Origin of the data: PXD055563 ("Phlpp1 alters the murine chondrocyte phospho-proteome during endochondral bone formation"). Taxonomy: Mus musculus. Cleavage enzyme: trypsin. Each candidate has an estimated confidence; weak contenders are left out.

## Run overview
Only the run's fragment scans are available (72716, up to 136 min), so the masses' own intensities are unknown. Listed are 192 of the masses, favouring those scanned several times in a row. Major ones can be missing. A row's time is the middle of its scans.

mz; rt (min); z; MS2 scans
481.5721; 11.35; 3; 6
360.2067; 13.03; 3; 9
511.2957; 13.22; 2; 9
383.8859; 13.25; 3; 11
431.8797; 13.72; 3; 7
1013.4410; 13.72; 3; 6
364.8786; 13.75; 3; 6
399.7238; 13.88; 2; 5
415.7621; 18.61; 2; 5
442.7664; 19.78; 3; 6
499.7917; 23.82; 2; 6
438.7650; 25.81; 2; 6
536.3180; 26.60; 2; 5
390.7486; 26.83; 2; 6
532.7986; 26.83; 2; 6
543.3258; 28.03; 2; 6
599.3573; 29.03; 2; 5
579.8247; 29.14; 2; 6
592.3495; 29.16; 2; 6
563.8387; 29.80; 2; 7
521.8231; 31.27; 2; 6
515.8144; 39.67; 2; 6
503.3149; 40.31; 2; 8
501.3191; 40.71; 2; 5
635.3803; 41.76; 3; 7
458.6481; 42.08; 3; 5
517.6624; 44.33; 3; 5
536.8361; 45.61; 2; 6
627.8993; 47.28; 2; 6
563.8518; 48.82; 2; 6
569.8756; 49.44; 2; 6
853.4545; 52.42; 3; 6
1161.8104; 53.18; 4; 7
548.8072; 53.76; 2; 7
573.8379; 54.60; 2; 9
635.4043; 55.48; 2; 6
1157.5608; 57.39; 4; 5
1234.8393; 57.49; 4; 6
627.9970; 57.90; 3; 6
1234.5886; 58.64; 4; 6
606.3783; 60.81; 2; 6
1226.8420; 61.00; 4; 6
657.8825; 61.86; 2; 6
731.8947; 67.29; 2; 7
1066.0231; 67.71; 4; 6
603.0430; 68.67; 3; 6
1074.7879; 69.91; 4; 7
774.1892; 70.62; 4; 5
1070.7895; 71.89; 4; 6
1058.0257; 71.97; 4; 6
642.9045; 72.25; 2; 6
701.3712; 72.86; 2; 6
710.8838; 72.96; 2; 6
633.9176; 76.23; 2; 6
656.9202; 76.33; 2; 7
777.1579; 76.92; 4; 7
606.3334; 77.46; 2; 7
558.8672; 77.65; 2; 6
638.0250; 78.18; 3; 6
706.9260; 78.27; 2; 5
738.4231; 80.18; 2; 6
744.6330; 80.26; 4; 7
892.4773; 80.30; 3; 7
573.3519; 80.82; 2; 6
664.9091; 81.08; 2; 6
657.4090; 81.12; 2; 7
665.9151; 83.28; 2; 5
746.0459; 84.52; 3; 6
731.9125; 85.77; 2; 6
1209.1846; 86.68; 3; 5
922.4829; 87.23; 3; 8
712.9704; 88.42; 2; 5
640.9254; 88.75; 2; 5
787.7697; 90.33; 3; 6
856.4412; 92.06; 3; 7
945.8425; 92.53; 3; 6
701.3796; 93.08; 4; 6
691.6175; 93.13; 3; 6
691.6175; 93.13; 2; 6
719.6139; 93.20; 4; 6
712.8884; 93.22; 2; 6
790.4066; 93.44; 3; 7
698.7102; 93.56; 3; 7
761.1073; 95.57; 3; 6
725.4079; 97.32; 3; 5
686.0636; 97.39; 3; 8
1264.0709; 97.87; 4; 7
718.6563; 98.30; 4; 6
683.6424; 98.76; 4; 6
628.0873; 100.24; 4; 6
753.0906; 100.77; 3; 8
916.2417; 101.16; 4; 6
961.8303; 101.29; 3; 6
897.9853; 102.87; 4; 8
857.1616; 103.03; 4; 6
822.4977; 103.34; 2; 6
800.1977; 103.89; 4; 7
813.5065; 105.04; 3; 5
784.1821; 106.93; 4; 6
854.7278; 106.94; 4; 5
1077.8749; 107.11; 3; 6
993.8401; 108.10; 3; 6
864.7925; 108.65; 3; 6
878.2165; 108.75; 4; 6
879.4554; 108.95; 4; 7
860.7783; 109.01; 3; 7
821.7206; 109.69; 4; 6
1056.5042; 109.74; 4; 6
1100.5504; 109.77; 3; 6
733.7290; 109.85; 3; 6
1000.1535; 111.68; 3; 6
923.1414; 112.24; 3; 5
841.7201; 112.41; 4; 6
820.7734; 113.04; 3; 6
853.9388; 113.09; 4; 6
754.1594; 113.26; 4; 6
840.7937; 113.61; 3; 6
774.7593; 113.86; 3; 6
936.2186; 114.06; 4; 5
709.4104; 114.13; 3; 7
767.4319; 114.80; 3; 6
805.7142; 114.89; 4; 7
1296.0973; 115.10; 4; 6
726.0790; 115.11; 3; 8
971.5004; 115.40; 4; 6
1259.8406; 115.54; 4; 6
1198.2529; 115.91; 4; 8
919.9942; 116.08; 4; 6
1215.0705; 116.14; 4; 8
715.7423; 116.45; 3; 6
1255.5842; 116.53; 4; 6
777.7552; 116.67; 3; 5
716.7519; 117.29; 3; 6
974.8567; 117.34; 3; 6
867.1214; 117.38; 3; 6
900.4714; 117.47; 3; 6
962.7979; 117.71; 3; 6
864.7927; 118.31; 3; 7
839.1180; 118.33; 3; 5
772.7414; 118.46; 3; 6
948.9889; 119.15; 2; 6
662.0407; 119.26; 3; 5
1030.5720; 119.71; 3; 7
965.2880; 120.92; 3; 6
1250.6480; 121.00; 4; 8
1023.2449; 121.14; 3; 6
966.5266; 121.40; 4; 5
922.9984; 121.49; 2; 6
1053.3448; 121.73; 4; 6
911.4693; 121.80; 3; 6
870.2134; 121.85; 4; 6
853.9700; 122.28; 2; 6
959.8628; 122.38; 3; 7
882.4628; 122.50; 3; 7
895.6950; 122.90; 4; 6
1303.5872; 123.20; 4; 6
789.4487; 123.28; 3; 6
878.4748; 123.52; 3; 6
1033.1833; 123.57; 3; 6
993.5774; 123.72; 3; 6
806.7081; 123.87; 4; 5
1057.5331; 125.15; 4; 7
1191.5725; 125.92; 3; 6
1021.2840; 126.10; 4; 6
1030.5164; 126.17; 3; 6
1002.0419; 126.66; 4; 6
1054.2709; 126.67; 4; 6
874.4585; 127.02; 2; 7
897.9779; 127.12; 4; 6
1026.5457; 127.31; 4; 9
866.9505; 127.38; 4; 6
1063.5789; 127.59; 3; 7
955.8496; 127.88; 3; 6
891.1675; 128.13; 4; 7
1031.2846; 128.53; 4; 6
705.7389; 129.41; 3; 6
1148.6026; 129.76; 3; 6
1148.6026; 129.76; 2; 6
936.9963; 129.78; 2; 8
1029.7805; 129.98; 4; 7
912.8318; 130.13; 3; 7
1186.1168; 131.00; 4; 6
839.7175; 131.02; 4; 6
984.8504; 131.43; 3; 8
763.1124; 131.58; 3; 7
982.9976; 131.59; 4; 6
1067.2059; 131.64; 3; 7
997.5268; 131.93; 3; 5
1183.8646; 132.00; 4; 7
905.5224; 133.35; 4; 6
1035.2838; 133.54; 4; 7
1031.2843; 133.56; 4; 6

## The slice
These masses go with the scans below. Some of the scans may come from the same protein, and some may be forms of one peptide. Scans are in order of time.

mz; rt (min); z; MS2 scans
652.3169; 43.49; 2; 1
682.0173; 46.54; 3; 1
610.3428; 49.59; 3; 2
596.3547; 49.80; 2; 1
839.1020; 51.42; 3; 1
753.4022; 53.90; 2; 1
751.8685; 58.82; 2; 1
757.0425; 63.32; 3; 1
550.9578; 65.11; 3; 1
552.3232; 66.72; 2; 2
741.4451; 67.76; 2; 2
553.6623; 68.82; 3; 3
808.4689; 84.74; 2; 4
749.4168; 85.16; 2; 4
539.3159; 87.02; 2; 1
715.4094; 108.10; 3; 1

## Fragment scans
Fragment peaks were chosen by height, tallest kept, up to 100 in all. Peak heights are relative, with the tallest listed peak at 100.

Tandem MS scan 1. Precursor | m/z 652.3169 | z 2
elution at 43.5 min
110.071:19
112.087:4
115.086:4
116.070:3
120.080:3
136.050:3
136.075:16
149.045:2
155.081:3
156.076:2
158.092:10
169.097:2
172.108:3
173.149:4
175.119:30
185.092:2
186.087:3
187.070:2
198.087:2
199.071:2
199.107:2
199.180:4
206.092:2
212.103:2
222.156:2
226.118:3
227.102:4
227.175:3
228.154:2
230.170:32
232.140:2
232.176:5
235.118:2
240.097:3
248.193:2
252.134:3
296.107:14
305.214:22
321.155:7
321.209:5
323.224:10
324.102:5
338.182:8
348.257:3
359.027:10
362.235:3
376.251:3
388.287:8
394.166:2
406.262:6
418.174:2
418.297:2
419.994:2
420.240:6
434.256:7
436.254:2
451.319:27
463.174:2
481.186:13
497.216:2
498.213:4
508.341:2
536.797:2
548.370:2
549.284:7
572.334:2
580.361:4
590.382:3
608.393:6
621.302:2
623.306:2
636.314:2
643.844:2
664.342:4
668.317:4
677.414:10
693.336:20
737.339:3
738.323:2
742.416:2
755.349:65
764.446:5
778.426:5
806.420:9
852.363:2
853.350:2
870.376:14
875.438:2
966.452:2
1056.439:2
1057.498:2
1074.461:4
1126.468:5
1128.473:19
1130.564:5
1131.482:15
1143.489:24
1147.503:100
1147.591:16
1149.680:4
Ion assignments:
- 175.119: y1+
- 338.182: y2+
- 498.213: y3+
- 668.317: y5+
- 755.349: y6+
- 870.376: y7+
- 434.256: b1+
- 549.284: b2+
- 636.314: b3+
- 693.336: b4+
- 806.420: b5+
- 966.452: b6+
- 158.092: y1-NH3+
- 321.155: y2-NH3+
- 481.186: y3-NH3+
- 737.339: y6-H2O+
- 738.323: y6-NH3+
- 852.363: y7-H2O+
- 853.350: y7-NH3+
- 406.262: a1+
- 778.426: a5+
- 418.174: SGIC(+57.02) internal
- 112.087: imm. R-NH3
- 136.075: imm. Y
- 305.214: cleaved tag
Plausible peptides: {"(+304.21)-EDSGIC(+57.02)YR": "confident, 99%"}

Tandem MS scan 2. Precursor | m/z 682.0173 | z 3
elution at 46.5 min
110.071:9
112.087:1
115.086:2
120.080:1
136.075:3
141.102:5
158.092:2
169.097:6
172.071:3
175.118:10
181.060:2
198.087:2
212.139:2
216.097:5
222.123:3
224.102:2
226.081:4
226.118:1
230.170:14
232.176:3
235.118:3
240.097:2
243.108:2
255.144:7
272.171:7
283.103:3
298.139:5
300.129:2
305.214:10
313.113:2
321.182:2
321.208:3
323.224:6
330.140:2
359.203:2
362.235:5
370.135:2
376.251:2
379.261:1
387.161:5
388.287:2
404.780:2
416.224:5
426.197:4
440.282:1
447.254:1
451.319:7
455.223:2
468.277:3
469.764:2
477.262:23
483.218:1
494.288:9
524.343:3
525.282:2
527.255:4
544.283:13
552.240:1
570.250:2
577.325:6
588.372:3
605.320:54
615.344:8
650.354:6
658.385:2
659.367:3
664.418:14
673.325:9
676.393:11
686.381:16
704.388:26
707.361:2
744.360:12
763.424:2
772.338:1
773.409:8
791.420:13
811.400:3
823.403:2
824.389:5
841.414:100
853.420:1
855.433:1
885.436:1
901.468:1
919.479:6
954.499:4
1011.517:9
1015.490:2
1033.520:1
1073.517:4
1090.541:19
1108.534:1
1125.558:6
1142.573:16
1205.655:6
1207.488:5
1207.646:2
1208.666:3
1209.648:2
Ion assignments:
- 175.118: y1+
- 272.171: y2+
- 359.203: y3+
- 416.224: y4+
- 544.283: y5+
- 673.325: y6+
- 744.360: y7+
- 841.414: y8+
- 954.499: y9+
- 1011.517: y10+
- 1125.558: y11+
- 362.235: b1+
- 477.262: b2+
- 605.320: b3+
- 704.388: b4+
- 791.420: b5+
- 919.479: b6+
- 1033.520: b7+
- 1090.541: b8+
- 158.092: y1-NH3+
- 255.144: y2-NH3+
- 527.255: y5-NH3+
- 823.403: y8-H2O+
- 824.389: y8-NH3+
- 1108.534: y11-NH3+
- 686.381: b4-H2O+
- 773.409: b5-H2O+
- 901.468: b6-H2O+
- 1073.517: b8-NH3+
- 577.325: a3+
- 676.393: a4+
- 763.424: a5+
- 141.102: PA-CO internal
- 169.097: PA internal
- 172.071: NG internal
- 198.087: SQ-H2O internal
- 216.097: SQ internal
- 243.108: QN internal
- 298.139: PAE internal
- 300.129: QNG internal
- 330.140: SQN internal
- 387.161: SQNG internal
- 426.197: PAEQ internal
- 483.218: PAEQG internal
- 570.250: PAEQGS internal
- 112.087: imm. R-NH3
- 305.214: cleaved tag
Plausible peptides: {"(+304.21)-GDQVSQNGLPAEQGSPR": "confident, 99%"}

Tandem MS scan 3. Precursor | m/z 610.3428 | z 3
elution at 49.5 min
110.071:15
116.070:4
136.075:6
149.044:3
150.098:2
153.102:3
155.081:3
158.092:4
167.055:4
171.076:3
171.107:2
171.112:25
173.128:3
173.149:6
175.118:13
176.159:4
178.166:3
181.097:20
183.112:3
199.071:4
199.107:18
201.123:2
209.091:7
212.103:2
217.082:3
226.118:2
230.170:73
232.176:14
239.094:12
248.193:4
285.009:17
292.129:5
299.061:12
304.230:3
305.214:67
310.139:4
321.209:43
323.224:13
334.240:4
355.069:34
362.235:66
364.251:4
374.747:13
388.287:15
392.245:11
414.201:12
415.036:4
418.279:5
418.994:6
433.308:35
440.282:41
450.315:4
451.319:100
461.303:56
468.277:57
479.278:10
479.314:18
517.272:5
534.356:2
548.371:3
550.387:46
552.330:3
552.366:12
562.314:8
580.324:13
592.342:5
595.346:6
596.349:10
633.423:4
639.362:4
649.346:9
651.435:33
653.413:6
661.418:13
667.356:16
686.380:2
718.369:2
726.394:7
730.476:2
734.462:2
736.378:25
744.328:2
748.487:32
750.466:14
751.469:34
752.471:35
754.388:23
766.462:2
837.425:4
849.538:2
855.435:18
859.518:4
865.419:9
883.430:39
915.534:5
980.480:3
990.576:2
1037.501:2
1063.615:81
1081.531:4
Ion assignments:
- 451.319: y1+
- 550.387: y2+
- 651.435: y3+
- 748.487: y4+
- 374.747: y4++
- 849.538: y5+
- 392.245: b1+
- 479.278: b2+
- 580.324: b3+
- 667.356: b4+
- 754.388: b5+
- 883.430: b6+
- 980.480: b7+
- 1081.531: b8+
- 433.308: y1-H2O+
- 633.423: y3-H2O+
- 730.476: y4-H2O+
- 562.314: b3-H2O+
- 649.346: b4-H2O+
- 736.378: b5-H2O+
- 865.419: b6-H2O+
- 364.251: a1+
- 552.330: a3+
- 639.362: a4+
- 726.394: a5+
- 855.435: a6+
- 305.214: cleaved tag
Plausible peptides: {"(+304.21)-SSTSSEPTPTVK(+304.21)": "confident, 99%"}

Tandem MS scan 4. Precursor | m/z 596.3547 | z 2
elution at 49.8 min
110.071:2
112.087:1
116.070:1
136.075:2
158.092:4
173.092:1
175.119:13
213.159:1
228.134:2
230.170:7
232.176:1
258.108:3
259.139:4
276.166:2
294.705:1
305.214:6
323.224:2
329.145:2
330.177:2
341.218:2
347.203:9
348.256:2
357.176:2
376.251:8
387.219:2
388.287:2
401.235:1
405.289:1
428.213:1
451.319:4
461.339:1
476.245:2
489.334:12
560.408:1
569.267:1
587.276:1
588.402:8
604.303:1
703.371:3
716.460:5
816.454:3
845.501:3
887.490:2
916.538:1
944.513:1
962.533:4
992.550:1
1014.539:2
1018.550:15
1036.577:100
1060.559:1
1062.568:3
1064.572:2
Ion assignments:
- 175.119: y1+
- 276.166: y2+
- 347.203: y3+
- 476.245: y4+
- 604.303: y5+
- 703.371: y6+
- 816.454: y7+
- 376.251: b1+
- 489.334: b2+
- 588.402: b3+
- 716.460: b4+
- 845.501: b5+
- 916.538: b6+
- 158.092: y1-NH3+
- 259.139: y2-NH3+
- 330.177: y3-NH3+
- 587.276: y5-NH3+
- 348.256: a1+
- 461.339: a2+
- 560.408: a3+
- 329.145: QEA internal
- 341.218: IVQ internal
- 357.176: VQE internal
- 428.213: VQEA internal
- 112.087: imm. R-NH3
- 305.214: cleaved tag
Plausible peptides: {"(+304.21)-AIVQEATR": "confident, 99%"}

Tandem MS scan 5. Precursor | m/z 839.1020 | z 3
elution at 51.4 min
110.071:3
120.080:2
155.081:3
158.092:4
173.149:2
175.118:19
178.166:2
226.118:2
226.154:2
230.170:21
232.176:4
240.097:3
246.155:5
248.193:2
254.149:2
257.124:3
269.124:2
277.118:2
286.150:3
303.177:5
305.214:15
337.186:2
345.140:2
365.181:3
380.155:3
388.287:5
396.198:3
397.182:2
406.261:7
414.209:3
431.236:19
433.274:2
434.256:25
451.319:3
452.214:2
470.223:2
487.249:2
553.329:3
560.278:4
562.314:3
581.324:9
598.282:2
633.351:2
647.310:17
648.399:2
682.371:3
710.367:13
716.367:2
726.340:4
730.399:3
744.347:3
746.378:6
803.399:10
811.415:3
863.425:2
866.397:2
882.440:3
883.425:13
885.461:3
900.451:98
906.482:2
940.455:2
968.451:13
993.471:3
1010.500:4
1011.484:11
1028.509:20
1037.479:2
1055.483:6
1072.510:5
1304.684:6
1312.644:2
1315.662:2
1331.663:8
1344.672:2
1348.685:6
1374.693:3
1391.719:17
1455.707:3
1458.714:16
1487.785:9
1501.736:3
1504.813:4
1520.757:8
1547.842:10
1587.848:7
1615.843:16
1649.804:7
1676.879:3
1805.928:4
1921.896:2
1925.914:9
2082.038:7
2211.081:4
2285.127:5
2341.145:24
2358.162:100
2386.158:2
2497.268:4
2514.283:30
Ion assignments:
- 175.118: y1+
- 303.177: y2+
- 431.236: y3+
- 560.278: y4+
- 647.310: y5+
- 746.378: y6+
- 803.399: y7+
- 900.451: y8+
- 1028.509: y9+
- 1547.842: y11+
- 1676.879: y12+
- 1805.928: y13+
- 2082.038: y15+
- 434.256: b1+
- 581.324: b2+
- 710.367: b3+
- 968.451: b5+
- 1055.483: b6+
- 1487.785: b7+
- 1615.843: b8+
- 885.461: b10++
- 158.092: y1-NH3+
- 286.150: y2-NH3+
- 414.209: y3-NH3+
- 365.181: y6-NH3++
- 882.440: y8-H2O+
- 883.425: y8-NH3+
- 1010.500: y9-H2O+
- 1011.484: y9-NH3+
- 1037.479: b6-H2O+
- 406.261: a1+
- 553.329: a2+
- 682.371: a3+
- 940.455: a5+
- 1587.848: a8+
- 155.081: PG internal
- 226.118: QP internal
- 254.149: PGV internal
- 257.124: QQ internal
- 277.118: FE internal
- 345.140: SEQ internal
- 470.223: PGVSE internal
- 598.282: PGVSEQ internal
- 648.399: SK(+304.21)Q internal
- 120.080: imm. F
- 305.214: cleaved tag
Plausible peptides: {"(+304.21)-EFEEESK(+304.21)QPGVSEQQR": "confident, 99%"}

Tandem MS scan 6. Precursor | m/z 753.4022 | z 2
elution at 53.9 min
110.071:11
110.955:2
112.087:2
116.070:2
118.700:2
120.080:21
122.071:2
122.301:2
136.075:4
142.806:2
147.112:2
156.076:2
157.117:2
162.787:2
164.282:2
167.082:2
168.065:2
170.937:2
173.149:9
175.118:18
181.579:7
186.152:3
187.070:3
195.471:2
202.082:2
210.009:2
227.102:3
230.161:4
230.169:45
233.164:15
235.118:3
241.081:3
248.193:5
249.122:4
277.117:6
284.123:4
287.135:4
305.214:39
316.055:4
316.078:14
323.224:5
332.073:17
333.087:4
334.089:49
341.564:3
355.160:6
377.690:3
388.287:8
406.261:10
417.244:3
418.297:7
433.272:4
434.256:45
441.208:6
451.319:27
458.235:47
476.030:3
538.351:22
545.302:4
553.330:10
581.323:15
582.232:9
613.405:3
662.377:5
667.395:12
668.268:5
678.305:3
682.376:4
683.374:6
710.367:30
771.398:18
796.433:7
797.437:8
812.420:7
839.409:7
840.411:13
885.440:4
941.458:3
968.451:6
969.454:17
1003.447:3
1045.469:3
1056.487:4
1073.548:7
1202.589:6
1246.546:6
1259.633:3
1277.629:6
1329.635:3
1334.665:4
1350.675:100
Against scan 5, the neutral mass is about 1009.49 Da lighter. Recurring here: that scan's b1+, b2+, b3+ and b5+. Moved by the same mass: scan 5's y11+ to 538.351 (y2+ here), y12+ to 667.395 (y3+ here), y13+ to 796.433 (y4+ here).
Ion assignments:
- 451.319: y1+
- 538.351: y2+
- 667.395: y3+
- 796.433: y4+
- 434.256: b1+
- 581.323: b2+
- 710.367: b3+
- 839.409: b4+
- 968.451: b5+
- 406.261: a1+
- 553.330: a2+
- 682.376: a3+
- 120.080: imm. F
- 305.214: cleaved tag
Plausible peptides: {"(+304.21)-EFEEESK(+304.21)": "confident, 98%"}

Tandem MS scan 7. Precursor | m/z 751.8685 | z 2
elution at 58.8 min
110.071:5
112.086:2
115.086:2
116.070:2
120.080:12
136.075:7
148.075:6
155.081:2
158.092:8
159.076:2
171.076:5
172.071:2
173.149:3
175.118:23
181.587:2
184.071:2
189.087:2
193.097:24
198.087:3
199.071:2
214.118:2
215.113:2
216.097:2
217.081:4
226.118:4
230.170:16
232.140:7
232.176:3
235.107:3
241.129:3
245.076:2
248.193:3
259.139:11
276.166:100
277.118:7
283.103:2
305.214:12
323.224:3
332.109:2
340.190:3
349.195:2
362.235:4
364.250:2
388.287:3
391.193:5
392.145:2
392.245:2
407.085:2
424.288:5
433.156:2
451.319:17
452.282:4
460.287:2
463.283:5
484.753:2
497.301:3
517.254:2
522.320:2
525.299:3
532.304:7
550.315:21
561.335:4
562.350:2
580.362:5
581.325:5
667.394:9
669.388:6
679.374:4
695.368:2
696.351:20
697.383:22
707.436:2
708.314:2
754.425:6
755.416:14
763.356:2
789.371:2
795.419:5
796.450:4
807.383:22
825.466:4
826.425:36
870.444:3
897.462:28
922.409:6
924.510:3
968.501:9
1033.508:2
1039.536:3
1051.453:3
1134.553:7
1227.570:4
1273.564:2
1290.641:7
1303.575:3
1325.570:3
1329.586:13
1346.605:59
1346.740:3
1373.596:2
Ion assignments:
- 175.118: y1+
- 276.166: y2+
- 391.193: y3+
- 708.314: y6+
- 807.383: y7+
- 922.409: y8+
- 1051.453: y9+
- 452.282: b1+
- 581.325: b2+
- 696.351: b3+
- 795.419: b4+
- 1227.570: b8+
- 158.092: y1-NH3+
- 259.139: y2-NH3+
- 789.371: y7-H2O+
- 424.288: a1+
- 332.109: SED internal
- 433.156: TSED internal
- 112.086: imm. R-NH3
- 120.080: imm. F
- 305.214: cleaved tag
Plausible peptides: {"(+304.21)-FEDVTSEDTR": "confident, 99%"}

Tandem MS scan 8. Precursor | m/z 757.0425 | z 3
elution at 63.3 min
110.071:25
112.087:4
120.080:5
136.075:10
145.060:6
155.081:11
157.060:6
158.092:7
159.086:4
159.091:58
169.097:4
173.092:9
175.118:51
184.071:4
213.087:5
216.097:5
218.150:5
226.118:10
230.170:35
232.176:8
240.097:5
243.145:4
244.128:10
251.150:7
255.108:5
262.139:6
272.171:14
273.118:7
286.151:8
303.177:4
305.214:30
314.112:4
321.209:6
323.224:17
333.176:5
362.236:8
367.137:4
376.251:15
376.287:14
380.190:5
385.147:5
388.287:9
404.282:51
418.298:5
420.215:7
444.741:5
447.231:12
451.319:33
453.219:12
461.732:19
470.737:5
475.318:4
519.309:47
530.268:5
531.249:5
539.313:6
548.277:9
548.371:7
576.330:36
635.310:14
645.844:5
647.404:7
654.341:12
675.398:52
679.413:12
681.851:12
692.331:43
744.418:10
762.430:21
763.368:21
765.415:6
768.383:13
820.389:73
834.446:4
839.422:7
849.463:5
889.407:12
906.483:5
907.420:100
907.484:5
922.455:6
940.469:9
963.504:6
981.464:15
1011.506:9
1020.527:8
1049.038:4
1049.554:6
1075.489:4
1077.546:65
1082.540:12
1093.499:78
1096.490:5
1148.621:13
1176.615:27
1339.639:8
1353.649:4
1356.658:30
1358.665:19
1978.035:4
Ion assignments:
- 175.118: y1+
- 303.177: y2+
- 447.231: y4+
- 548.277: y5+
- 635.310: y6+
- 692.331: y7+
- 763.368: y8+
- 820.389: y9+
- 907.420: y10+
- 1093.499: y11+
- 404.282: b1+
- 519.309: b2+
- 576.330: b3+
- 675.398: b4+
- 762.430: b5+
- 849.463: b6+
- 906.483: b7+
- 963.504: b8+
- 1020.527: b9+
- 1077.546: b10+
- 1176.615: b11+
- 158.092: y1-NH3+
- 286.151: y2-NH3+
- 530.268: y5-H2O+
- 531.249: y5-NH3+
- 889.407: y10-H2O+
- 1075.489: y11-H2O+
- 744.418: b5-H2O+
- 376.287: a1+
- 647.404: a4+
- 1049.554: a10+
- 1148.621: a11+
- 145.060: SG internal
- 216.097: SQ internal
- 226.118: GVS-H2O internal
- 244.128: GVS internal
- 255.108: GSQ-H2O internal
- 273.118: GSQ internal
- 112.087: imm. R-NH3
- 159.091: imm. W
- 305.214: cleaved tag
- 907.484: b7+ iso1
Plausible peptides: {"(+304.21)-VN(+0.98)GVSSGGGGVWSGAGSTGSQR": "confident, 99%"}

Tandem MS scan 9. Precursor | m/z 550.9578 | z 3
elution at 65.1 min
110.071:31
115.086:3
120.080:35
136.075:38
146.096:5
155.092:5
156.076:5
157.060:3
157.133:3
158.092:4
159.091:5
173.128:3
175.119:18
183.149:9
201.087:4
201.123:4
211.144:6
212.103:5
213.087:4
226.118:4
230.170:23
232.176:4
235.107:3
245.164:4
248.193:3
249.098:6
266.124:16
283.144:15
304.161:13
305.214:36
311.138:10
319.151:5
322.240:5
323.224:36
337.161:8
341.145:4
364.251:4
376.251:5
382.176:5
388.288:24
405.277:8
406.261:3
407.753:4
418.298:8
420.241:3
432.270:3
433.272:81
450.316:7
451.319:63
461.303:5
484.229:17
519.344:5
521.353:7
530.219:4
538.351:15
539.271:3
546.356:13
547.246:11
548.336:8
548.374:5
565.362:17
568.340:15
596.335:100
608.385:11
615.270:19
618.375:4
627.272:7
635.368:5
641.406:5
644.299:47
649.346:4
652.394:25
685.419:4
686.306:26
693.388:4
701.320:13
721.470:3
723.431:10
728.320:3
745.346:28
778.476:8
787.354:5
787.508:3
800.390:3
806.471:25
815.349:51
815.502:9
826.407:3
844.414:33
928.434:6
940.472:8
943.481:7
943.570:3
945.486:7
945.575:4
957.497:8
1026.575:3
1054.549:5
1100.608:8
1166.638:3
Ion assignments:
- 451.319: y1+
- 565.362: y2+
- 652.394: y3+
- 723.431: y4+
- 266.124: b2+
- 337.161: b3+
- 484.229: b4+
- 615.270: b5+
- 686.306: b6+
- 815.349: b7+
- 928.434: b8+
- 548.336: y2-NH3+
- 635.368: y3-NH3+
- 649.346: y9-NH3++
- 249.098: b2-NH3+
- 319.151: b3-H2O+
- 787.354: a7+
- 110.071: imm. H
- 120.080: imm. F
- 305.214: cleaved tag
Plausible peptides: {"HQAFMAELASNK(+304.21)": "confident, 99%"}

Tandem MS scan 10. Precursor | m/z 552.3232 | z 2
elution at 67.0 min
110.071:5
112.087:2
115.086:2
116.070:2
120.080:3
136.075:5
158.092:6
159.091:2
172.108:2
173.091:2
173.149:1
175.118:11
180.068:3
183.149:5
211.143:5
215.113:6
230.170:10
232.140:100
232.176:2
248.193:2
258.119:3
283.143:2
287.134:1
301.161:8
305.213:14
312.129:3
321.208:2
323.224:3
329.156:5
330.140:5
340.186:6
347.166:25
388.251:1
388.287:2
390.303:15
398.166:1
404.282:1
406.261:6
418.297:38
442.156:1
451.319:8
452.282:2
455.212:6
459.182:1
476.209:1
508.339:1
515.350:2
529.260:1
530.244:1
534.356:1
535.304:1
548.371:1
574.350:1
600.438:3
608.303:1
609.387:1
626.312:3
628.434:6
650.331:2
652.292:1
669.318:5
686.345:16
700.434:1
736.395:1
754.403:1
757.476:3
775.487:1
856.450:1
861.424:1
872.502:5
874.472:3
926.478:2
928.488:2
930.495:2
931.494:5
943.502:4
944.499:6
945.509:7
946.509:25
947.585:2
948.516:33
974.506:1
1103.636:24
Ion assignments:
- 175.118: y1+
- 232.140: y2+
- 347.166: y3+
- 476.209: y4+
- 686.345: y6+
- 418.297: b1+
- 515.350: b2+
- 628.434: b3+
- 757.476: b4+
- 872.502: b5+
- 158.092: y1-NH3+
- 215.113: y2-NH3+
- 329.156: y3-H2O+
- 330.140: y3-NH3+
- 459.182: y4-NH3+
- 669.318: y6-NH3+
- 390.303: a1+
- 600.438: a3+
- 1103.636: p+
- 183.149: PL-CO internal
- 211.143: PL internal
- 340.186: PLE internal
- 455.212: PLEN(+0.98) internal
- 112.087: imm. R-NH3
- 305.213: cleaved tag
Plausible peptides: {"(+304.21)-LPLEN(+0.98)GR": "confident, 99%"}

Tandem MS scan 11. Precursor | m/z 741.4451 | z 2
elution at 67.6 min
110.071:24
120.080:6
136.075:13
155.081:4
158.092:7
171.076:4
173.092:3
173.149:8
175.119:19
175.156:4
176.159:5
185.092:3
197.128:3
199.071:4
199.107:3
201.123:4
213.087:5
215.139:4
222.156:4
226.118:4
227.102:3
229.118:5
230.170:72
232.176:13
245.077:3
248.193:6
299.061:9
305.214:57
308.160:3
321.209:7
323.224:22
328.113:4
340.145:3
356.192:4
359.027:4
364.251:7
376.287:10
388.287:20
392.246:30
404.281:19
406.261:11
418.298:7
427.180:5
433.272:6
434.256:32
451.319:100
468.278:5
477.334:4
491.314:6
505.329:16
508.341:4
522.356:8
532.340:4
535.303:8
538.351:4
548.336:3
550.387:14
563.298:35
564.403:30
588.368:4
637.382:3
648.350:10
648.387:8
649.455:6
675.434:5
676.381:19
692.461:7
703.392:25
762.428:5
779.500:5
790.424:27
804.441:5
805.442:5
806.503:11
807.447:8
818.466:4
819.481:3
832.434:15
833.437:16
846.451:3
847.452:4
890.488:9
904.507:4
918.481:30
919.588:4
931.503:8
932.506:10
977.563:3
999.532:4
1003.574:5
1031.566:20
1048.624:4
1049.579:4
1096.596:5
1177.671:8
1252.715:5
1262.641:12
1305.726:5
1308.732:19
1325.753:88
Ion assignments:
- 451.319: y1+
- 564.403: y2+
- 692.461: y3+
- 806.503: y4+
- 919.588: y5+
- 1048.624: y6+
- 434.256: b1+
- 563.298: b2+
- 676.381: b3+
- 790.424: b4+
- 918.481: b5+
- 1031.566: b6+
- 675.434: y3-NH3+
- 406.261: a1+
- 535.303: a2+
- 648.387: a3+
- 762.428: a4+
- 890.488: a5+
- 1003.574: a6+
- 356.192: LNQ internal
- 305.214: cleaved tag
Plausible peptides: {"(+304.21)-EELNQLK(+304.21)": "leaning, 75%", "(+304.21)-EEINQLK(+304.21)": "doubtful, 25%"}

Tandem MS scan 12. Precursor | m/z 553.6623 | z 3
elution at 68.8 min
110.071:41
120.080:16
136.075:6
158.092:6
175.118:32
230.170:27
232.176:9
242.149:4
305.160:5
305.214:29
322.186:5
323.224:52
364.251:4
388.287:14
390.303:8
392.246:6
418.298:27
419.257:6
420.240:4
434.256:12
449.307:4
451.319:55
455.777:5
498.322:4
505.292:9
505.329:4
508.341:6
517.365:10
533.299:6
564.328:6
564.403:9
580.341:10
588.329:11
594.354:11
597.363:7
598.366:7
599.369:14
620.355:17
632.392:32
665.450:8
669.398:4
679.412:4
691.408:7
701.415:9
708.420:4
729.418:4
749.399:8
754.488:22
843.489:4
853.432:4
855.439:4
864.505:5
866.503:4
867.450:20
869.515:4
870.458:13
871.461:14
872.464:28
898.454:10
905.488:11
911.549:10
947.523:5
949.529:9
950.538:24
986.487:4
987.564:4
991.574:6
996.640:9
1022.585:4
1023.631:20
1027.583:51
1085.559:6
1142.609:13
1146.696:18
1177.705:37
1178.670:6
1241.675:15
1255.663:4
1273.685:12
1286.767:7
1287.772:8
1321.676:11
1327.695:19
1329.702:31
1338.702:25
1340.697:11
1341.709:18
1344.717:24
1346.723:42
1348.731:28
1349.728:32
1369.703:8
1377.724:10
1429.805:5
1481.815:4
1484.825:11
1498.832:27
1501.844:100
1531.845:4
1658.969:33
Ion assignments:
- 175.118: y1+
- 322.186: y2+
- 754.488: y3+
- 869.515: y4+
- 1027.583: y6+
- 1142.609: y7+
- 1241.675: y8+
- 418.298: b1+
- 517.365: b2+
- 632.392: b3+
- 905.488: b6+
- 669.398: b7++
- 158.092: y1-NH3+
- 305.160: y2-NH3+
- 505.292: y6-H2O++
- 390.303: a1+
- 1658.969: p+
- 120.080: imm. F
- 305.214: cleaved tag
Plausible peptides: {"(+304.21)-LVDTGDK(+304.21)FR": "confident, 99%"}

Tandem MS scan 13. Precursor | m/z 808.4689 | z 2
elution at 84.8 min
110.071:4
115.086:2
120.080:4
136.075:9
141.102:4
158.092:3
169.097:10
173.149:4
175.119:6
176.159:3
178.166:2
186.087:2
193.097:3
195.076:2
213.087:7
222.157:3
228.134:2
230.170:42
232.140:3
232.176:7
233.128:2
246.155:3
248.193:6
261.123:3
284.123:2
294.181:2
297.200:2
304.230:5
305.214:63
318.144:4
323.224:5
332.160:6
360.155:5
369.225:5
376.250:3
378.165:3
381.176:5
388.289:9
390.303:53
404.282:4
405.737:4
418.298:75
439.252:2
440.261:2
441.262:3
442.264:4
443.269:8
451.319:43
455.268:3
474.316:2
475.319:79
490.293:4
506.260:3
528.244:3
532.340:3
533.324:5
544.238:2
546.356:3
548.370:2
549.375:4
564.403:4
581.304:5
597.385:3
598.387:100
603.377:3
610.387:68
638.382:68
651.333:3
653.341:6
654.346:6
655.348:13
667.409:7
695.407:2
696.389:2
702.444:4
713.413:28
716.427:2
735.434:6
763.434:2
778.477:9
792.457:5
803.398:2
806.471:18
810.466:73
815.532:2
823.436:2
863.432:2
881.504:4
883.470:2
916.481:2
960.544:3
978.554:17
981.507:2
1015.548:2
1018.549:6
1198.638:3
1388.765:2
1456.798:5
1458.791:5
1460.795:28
Ion assignments:
- 451.319: y1+
- 598.387: y2+
- 713.413: y3+
- 810.466: y4+
- 405.737: y4++
- 881.504: y5+
- 978.554: y6+
- 1198.638: y8+
- 418.298: b1+
- 475.319: b2+
- 638.382: b3+
- 735.434: b4+
- 806.471: b5+
- 1018.549: b7+
- 695.407: y3-H2O+
- 696.389: y3-NH3+
- 792.457: y4-H2O+
- 390.303: a1+
- 610.387: a3+
- 778.477: a5+
- 141.102: PA-CO internal
- 169.097: PA internal
- 213.087: PN(+0.98) internal
- 233.128: YP-CO internal
- 261.123: YP internal
- 284.123: APN(+0.98) internal
- 318.144: GYP internal
- 332.160: YPA internal
- 360.155: PN(+0.98)F internal
- 381.176: PAPN(+0.98) internal
- 528.244: PAPN(+0.98)F internal
- 120.080: imm. F
- 136.075: imm. Y
- 305.214: cleaved tag
Plausible peptides: {"(+304.21)-IGYPAPN(+0.98)FK(+304.21)": "confident, 99%"}

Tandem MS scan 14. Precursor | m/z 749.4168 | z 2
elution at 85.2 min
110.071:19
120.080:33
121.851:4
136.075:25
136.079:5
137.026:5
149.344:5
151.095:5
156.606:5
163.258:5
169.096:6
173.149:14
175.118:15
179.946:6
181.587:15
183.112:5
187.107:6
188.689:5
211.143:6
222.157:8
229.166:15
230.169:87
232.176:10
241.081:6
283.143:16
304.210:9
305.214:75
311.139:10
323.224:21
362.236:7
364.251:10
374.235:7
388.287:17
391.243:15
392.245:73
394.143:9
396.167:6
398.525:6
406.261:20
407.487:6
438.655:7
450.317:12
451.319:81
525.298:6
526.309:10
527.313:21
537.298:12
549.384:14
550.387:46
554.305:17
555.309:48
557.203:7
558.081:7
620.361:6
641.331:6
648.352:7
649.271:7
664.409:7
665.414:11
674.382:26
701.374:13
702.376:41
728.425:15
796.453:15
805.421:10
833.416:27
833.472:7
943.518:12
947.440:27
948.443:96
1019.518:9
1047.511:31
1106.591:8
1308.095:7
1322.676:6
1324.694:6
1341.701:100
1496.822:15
Ion assignments:
- 451.319: y1+
- 550.387: y2+
- 665.414: y3+
- 796.453: y4+
- 943.518: y5+
- 1106.591: y6+
- 392.245: b1+
- 555.309: b2+
- 702.376: b3+
- 833.416: b4+
- 948.443: b5+
- 1047.511: b6+
- 537.298: b2-H2O+
- 364.251: a1+
- 527.313: a2+
- 674.382: a3+
- 805.421: a4+
- 1019.518: a6+
- 283.143: YF-CO internal
- 311.139: YF internal
- 394.143: FMD internal
- 557.203: YFMD internal
- 120.080: imm. F
- 136.075: imm. Y
- 305.214: cleaved tag
Plausible peptides: {"(+304.21)-SYFMDVK(+304.21)": "confident, 99%"}

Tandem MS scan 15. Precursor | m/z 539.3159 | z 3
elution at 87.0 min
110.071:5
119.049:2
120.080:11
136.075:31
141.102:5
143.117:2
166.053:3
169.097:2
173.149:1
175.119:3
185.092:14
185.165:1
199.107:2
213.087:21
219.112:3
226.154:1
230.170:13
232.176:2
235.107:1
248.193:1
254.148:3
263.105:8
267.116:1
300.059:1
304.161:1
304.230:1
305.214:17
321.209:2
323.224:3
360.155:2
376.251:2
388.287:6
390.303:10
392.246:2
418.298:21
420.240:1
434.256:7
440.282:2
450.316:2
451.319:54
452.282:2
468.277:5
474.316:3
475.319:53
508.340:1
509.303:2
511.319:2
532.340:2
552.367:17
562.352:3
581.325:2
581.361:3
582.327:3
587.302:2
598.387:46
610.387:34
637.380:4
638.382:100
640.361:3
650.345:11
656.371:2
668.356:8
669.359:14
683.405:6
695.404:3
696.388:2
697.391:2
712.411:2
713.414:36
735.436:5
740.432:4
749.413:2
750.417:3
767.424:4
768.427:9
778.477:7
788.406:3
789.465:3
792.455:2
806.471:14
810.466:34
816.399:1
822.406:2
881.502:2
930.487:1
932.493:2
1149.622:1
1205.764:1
Same neutral mass as scan 13, at another charge, but 2 min later. Shared peaks include that scan's b3+, b4+, b5+, y1+, y2+, y3+, y4+ and y5+.
Ion assignments:
- 451.319: y1+
- 598.387: y2+
- 713.414: y3+
- 810.466: y4+
- 881.502: y5+
- 418.298: b1+
- 475.319: b2+
- 638.382: b3+
- 735.436: b4+
- 806.471: b5+
- 581.361: y2-NH3+
- 695.404: y3-H2O+
- 696.388: y3-NH3+
- 792.455: y4-H2O+
- 390.303: a1+
- 610.387: a3+
- 778.477: a5+
- 141.102: PA-CO internal
- 169.097: PA internal
- 185.092: PN(+0.98)-CO internal
- 213.087: PN(+0.98) internal
- 360.155: PN(+0.98)F internal
- 120.080: imm. F
- 136.075: imm. Y
- 305.214: cleaved tag
Plausible peptides: {"(+304.21)-IGYPAPN(+0.98)FK(+304.21)": "confident, 99%"}

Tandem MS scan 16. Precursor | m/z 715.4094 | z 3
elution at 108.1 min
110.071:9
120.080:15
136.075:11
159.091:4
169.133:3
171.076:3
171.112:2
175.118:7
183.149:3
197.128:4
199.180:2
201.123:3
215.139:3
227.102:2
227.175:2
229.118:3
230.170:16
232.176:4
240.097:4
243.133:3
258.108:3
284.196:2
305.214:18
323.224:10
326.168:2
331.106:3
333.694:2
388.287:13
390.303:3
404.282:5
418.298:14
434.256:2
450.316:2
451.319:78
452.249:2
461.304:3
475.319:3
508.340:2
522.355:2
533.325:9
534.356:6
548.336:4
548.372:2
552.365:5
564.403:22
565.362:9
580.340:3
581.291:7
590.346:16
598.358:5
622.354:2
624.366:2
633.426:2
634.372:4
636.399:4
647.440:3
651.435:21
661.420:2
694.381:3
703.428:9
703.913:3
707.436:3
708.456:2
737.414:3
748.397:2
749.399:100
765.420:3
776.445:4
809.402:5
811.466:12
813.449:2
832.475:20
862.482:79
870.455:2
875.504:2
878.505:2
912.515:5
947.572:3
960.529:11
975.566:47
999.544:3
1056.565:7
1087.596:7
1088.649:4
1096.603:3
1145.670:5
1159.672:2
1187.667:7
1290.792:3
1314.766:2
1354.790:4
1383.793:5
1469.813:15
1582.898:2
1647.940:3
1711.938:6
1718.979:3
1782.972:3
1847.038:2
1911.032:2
Ion assignments:
- 451.319: y1+
- 564.403: y2+
- 651.435: y3+
- 811.466: y4+
- 912.515: y5+
- 999.544: y6+
- 1056.565: y7+
- 418.298: b1+
- 533.325: b2+
- 634.372: b3+
- 749.399: b4+
- 862.482: b5+
- 975.566: b6+
- 1088.649: b7+
- 1145.670: b8+
- 633.426: y3-H2O+
- 390.303: a1+
- 947.572: a6+
- 171.112: LG internal
- 199.180: IL-CO internal
- 201.123: SL internal
- 227.175: IL internal
- 229.118: DI internal
- 284.196: LLG internal
- 305.214: cleaved tag
Plausible peptides: {"(+304.21)-LDTDILLGSTC(+57.02)SLK(+304.21)": "confident, 99%"}
Looks chimeric with: (+304.21)-M(+15.99)EIDLK(+304.21)DLEAQIEAANK(+304.21)/4 at m/z 715.65, with y2+ 565.362, b2+ 581.291, y3+ 636.399, y4+ 707.436, b4+ 809.402, b6+ 1354.790, b7+ 1469.813, b8+ 1582.898, b9+ 1711.938, b10+ 1782.972, b11+ 1911.032

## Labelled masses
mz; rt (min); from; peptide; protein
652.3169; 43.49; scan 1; (+304.21)-EDSGIC(+57.02)YR; Dhx33
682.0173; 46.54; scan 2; (+304.21)-GDQVSQNGLPAEQGSPR; Sptbn1
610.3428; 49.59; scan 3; (+304.21)-SSTSSEPTPTVK(+304.21); Specc1l
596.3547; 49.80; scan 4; (+304.21)-AIVQEATR; Aldh4a1
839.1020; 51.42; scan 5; (+304.21)-EFEEESK(+304.21)QPGVSEQQR; Mta2
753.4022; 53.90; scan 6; (+304.21)-EFEEESK(+304.21); Mta2
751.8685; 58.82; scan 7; (+304.21)-FEDVTSEDTR; Dhx33
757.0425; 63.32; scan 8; (+304.21)-VN(+0.98)GVSSGGGGVWSGAGSTGSQR; Mtmr10
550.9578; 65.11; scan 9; HQAFMAELASNK(+304.21); Sptbn1
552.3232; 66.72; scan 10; (+304.21)-LPLEN(+0.98)GR; Pgp
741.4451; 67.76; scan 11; (+304.21)-EELNQLK(+304.21) (I or L uncertain); Specc1l (or a close relative)
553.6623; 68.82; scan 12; (+304.21)-LVDTGDK(+304.21)FR; Sptbn1
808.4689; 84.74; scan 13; (+304.21)-IGYPAPN(+0.98)FK(+304.21); Prdx1
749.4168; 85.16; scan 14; (+304.21)-SYFMDVK(+304.21); Rps27 (or a close relative)
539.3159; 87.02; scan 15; (+304.21)-IGYPAPN(+0.98)FK(+304.21); Prdx1
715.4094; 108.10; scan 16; (+304.21)-LDTDILLGSTC(+57.02)SLK(+304.21); Pgp

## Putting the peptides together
- Scans 1 and 7: 2 peptides of ATP-dependent RNA helicase DHX33 (Dhx33, Q80VY9). These scans cover residues 148-157 and 400-407 of its 698 residues.
- Scans 2, 9 and 12: 3 peptides of Spectrin beta chain, non-erythrocytic 1 (Sptbn1, Q62261). These scans cover residues 1316-1327, 1907-1915 and 2123-2139 of its 2363 residues.
- Scans 3 and 11: 2 peptides of Cytospin-A (Specc1l, Q2KN98). These scans cover residues 256-262 and 832-843 of its 1118 residues. 1 of the peptides could also come from a close relative.
- Scans 5 and 6: 2 peptides of Metastasis-associated protein MTA2 (Mta2, Q9R190). These scans cover residues 65-80 of its 668 residues.
- Scans 10 and 16: 2 peptides of Glycerol-3-phosphate phosphatase (Pgp, Q8CHP8). These scans cover residues 204-210 and 262-275 of its 321 residues.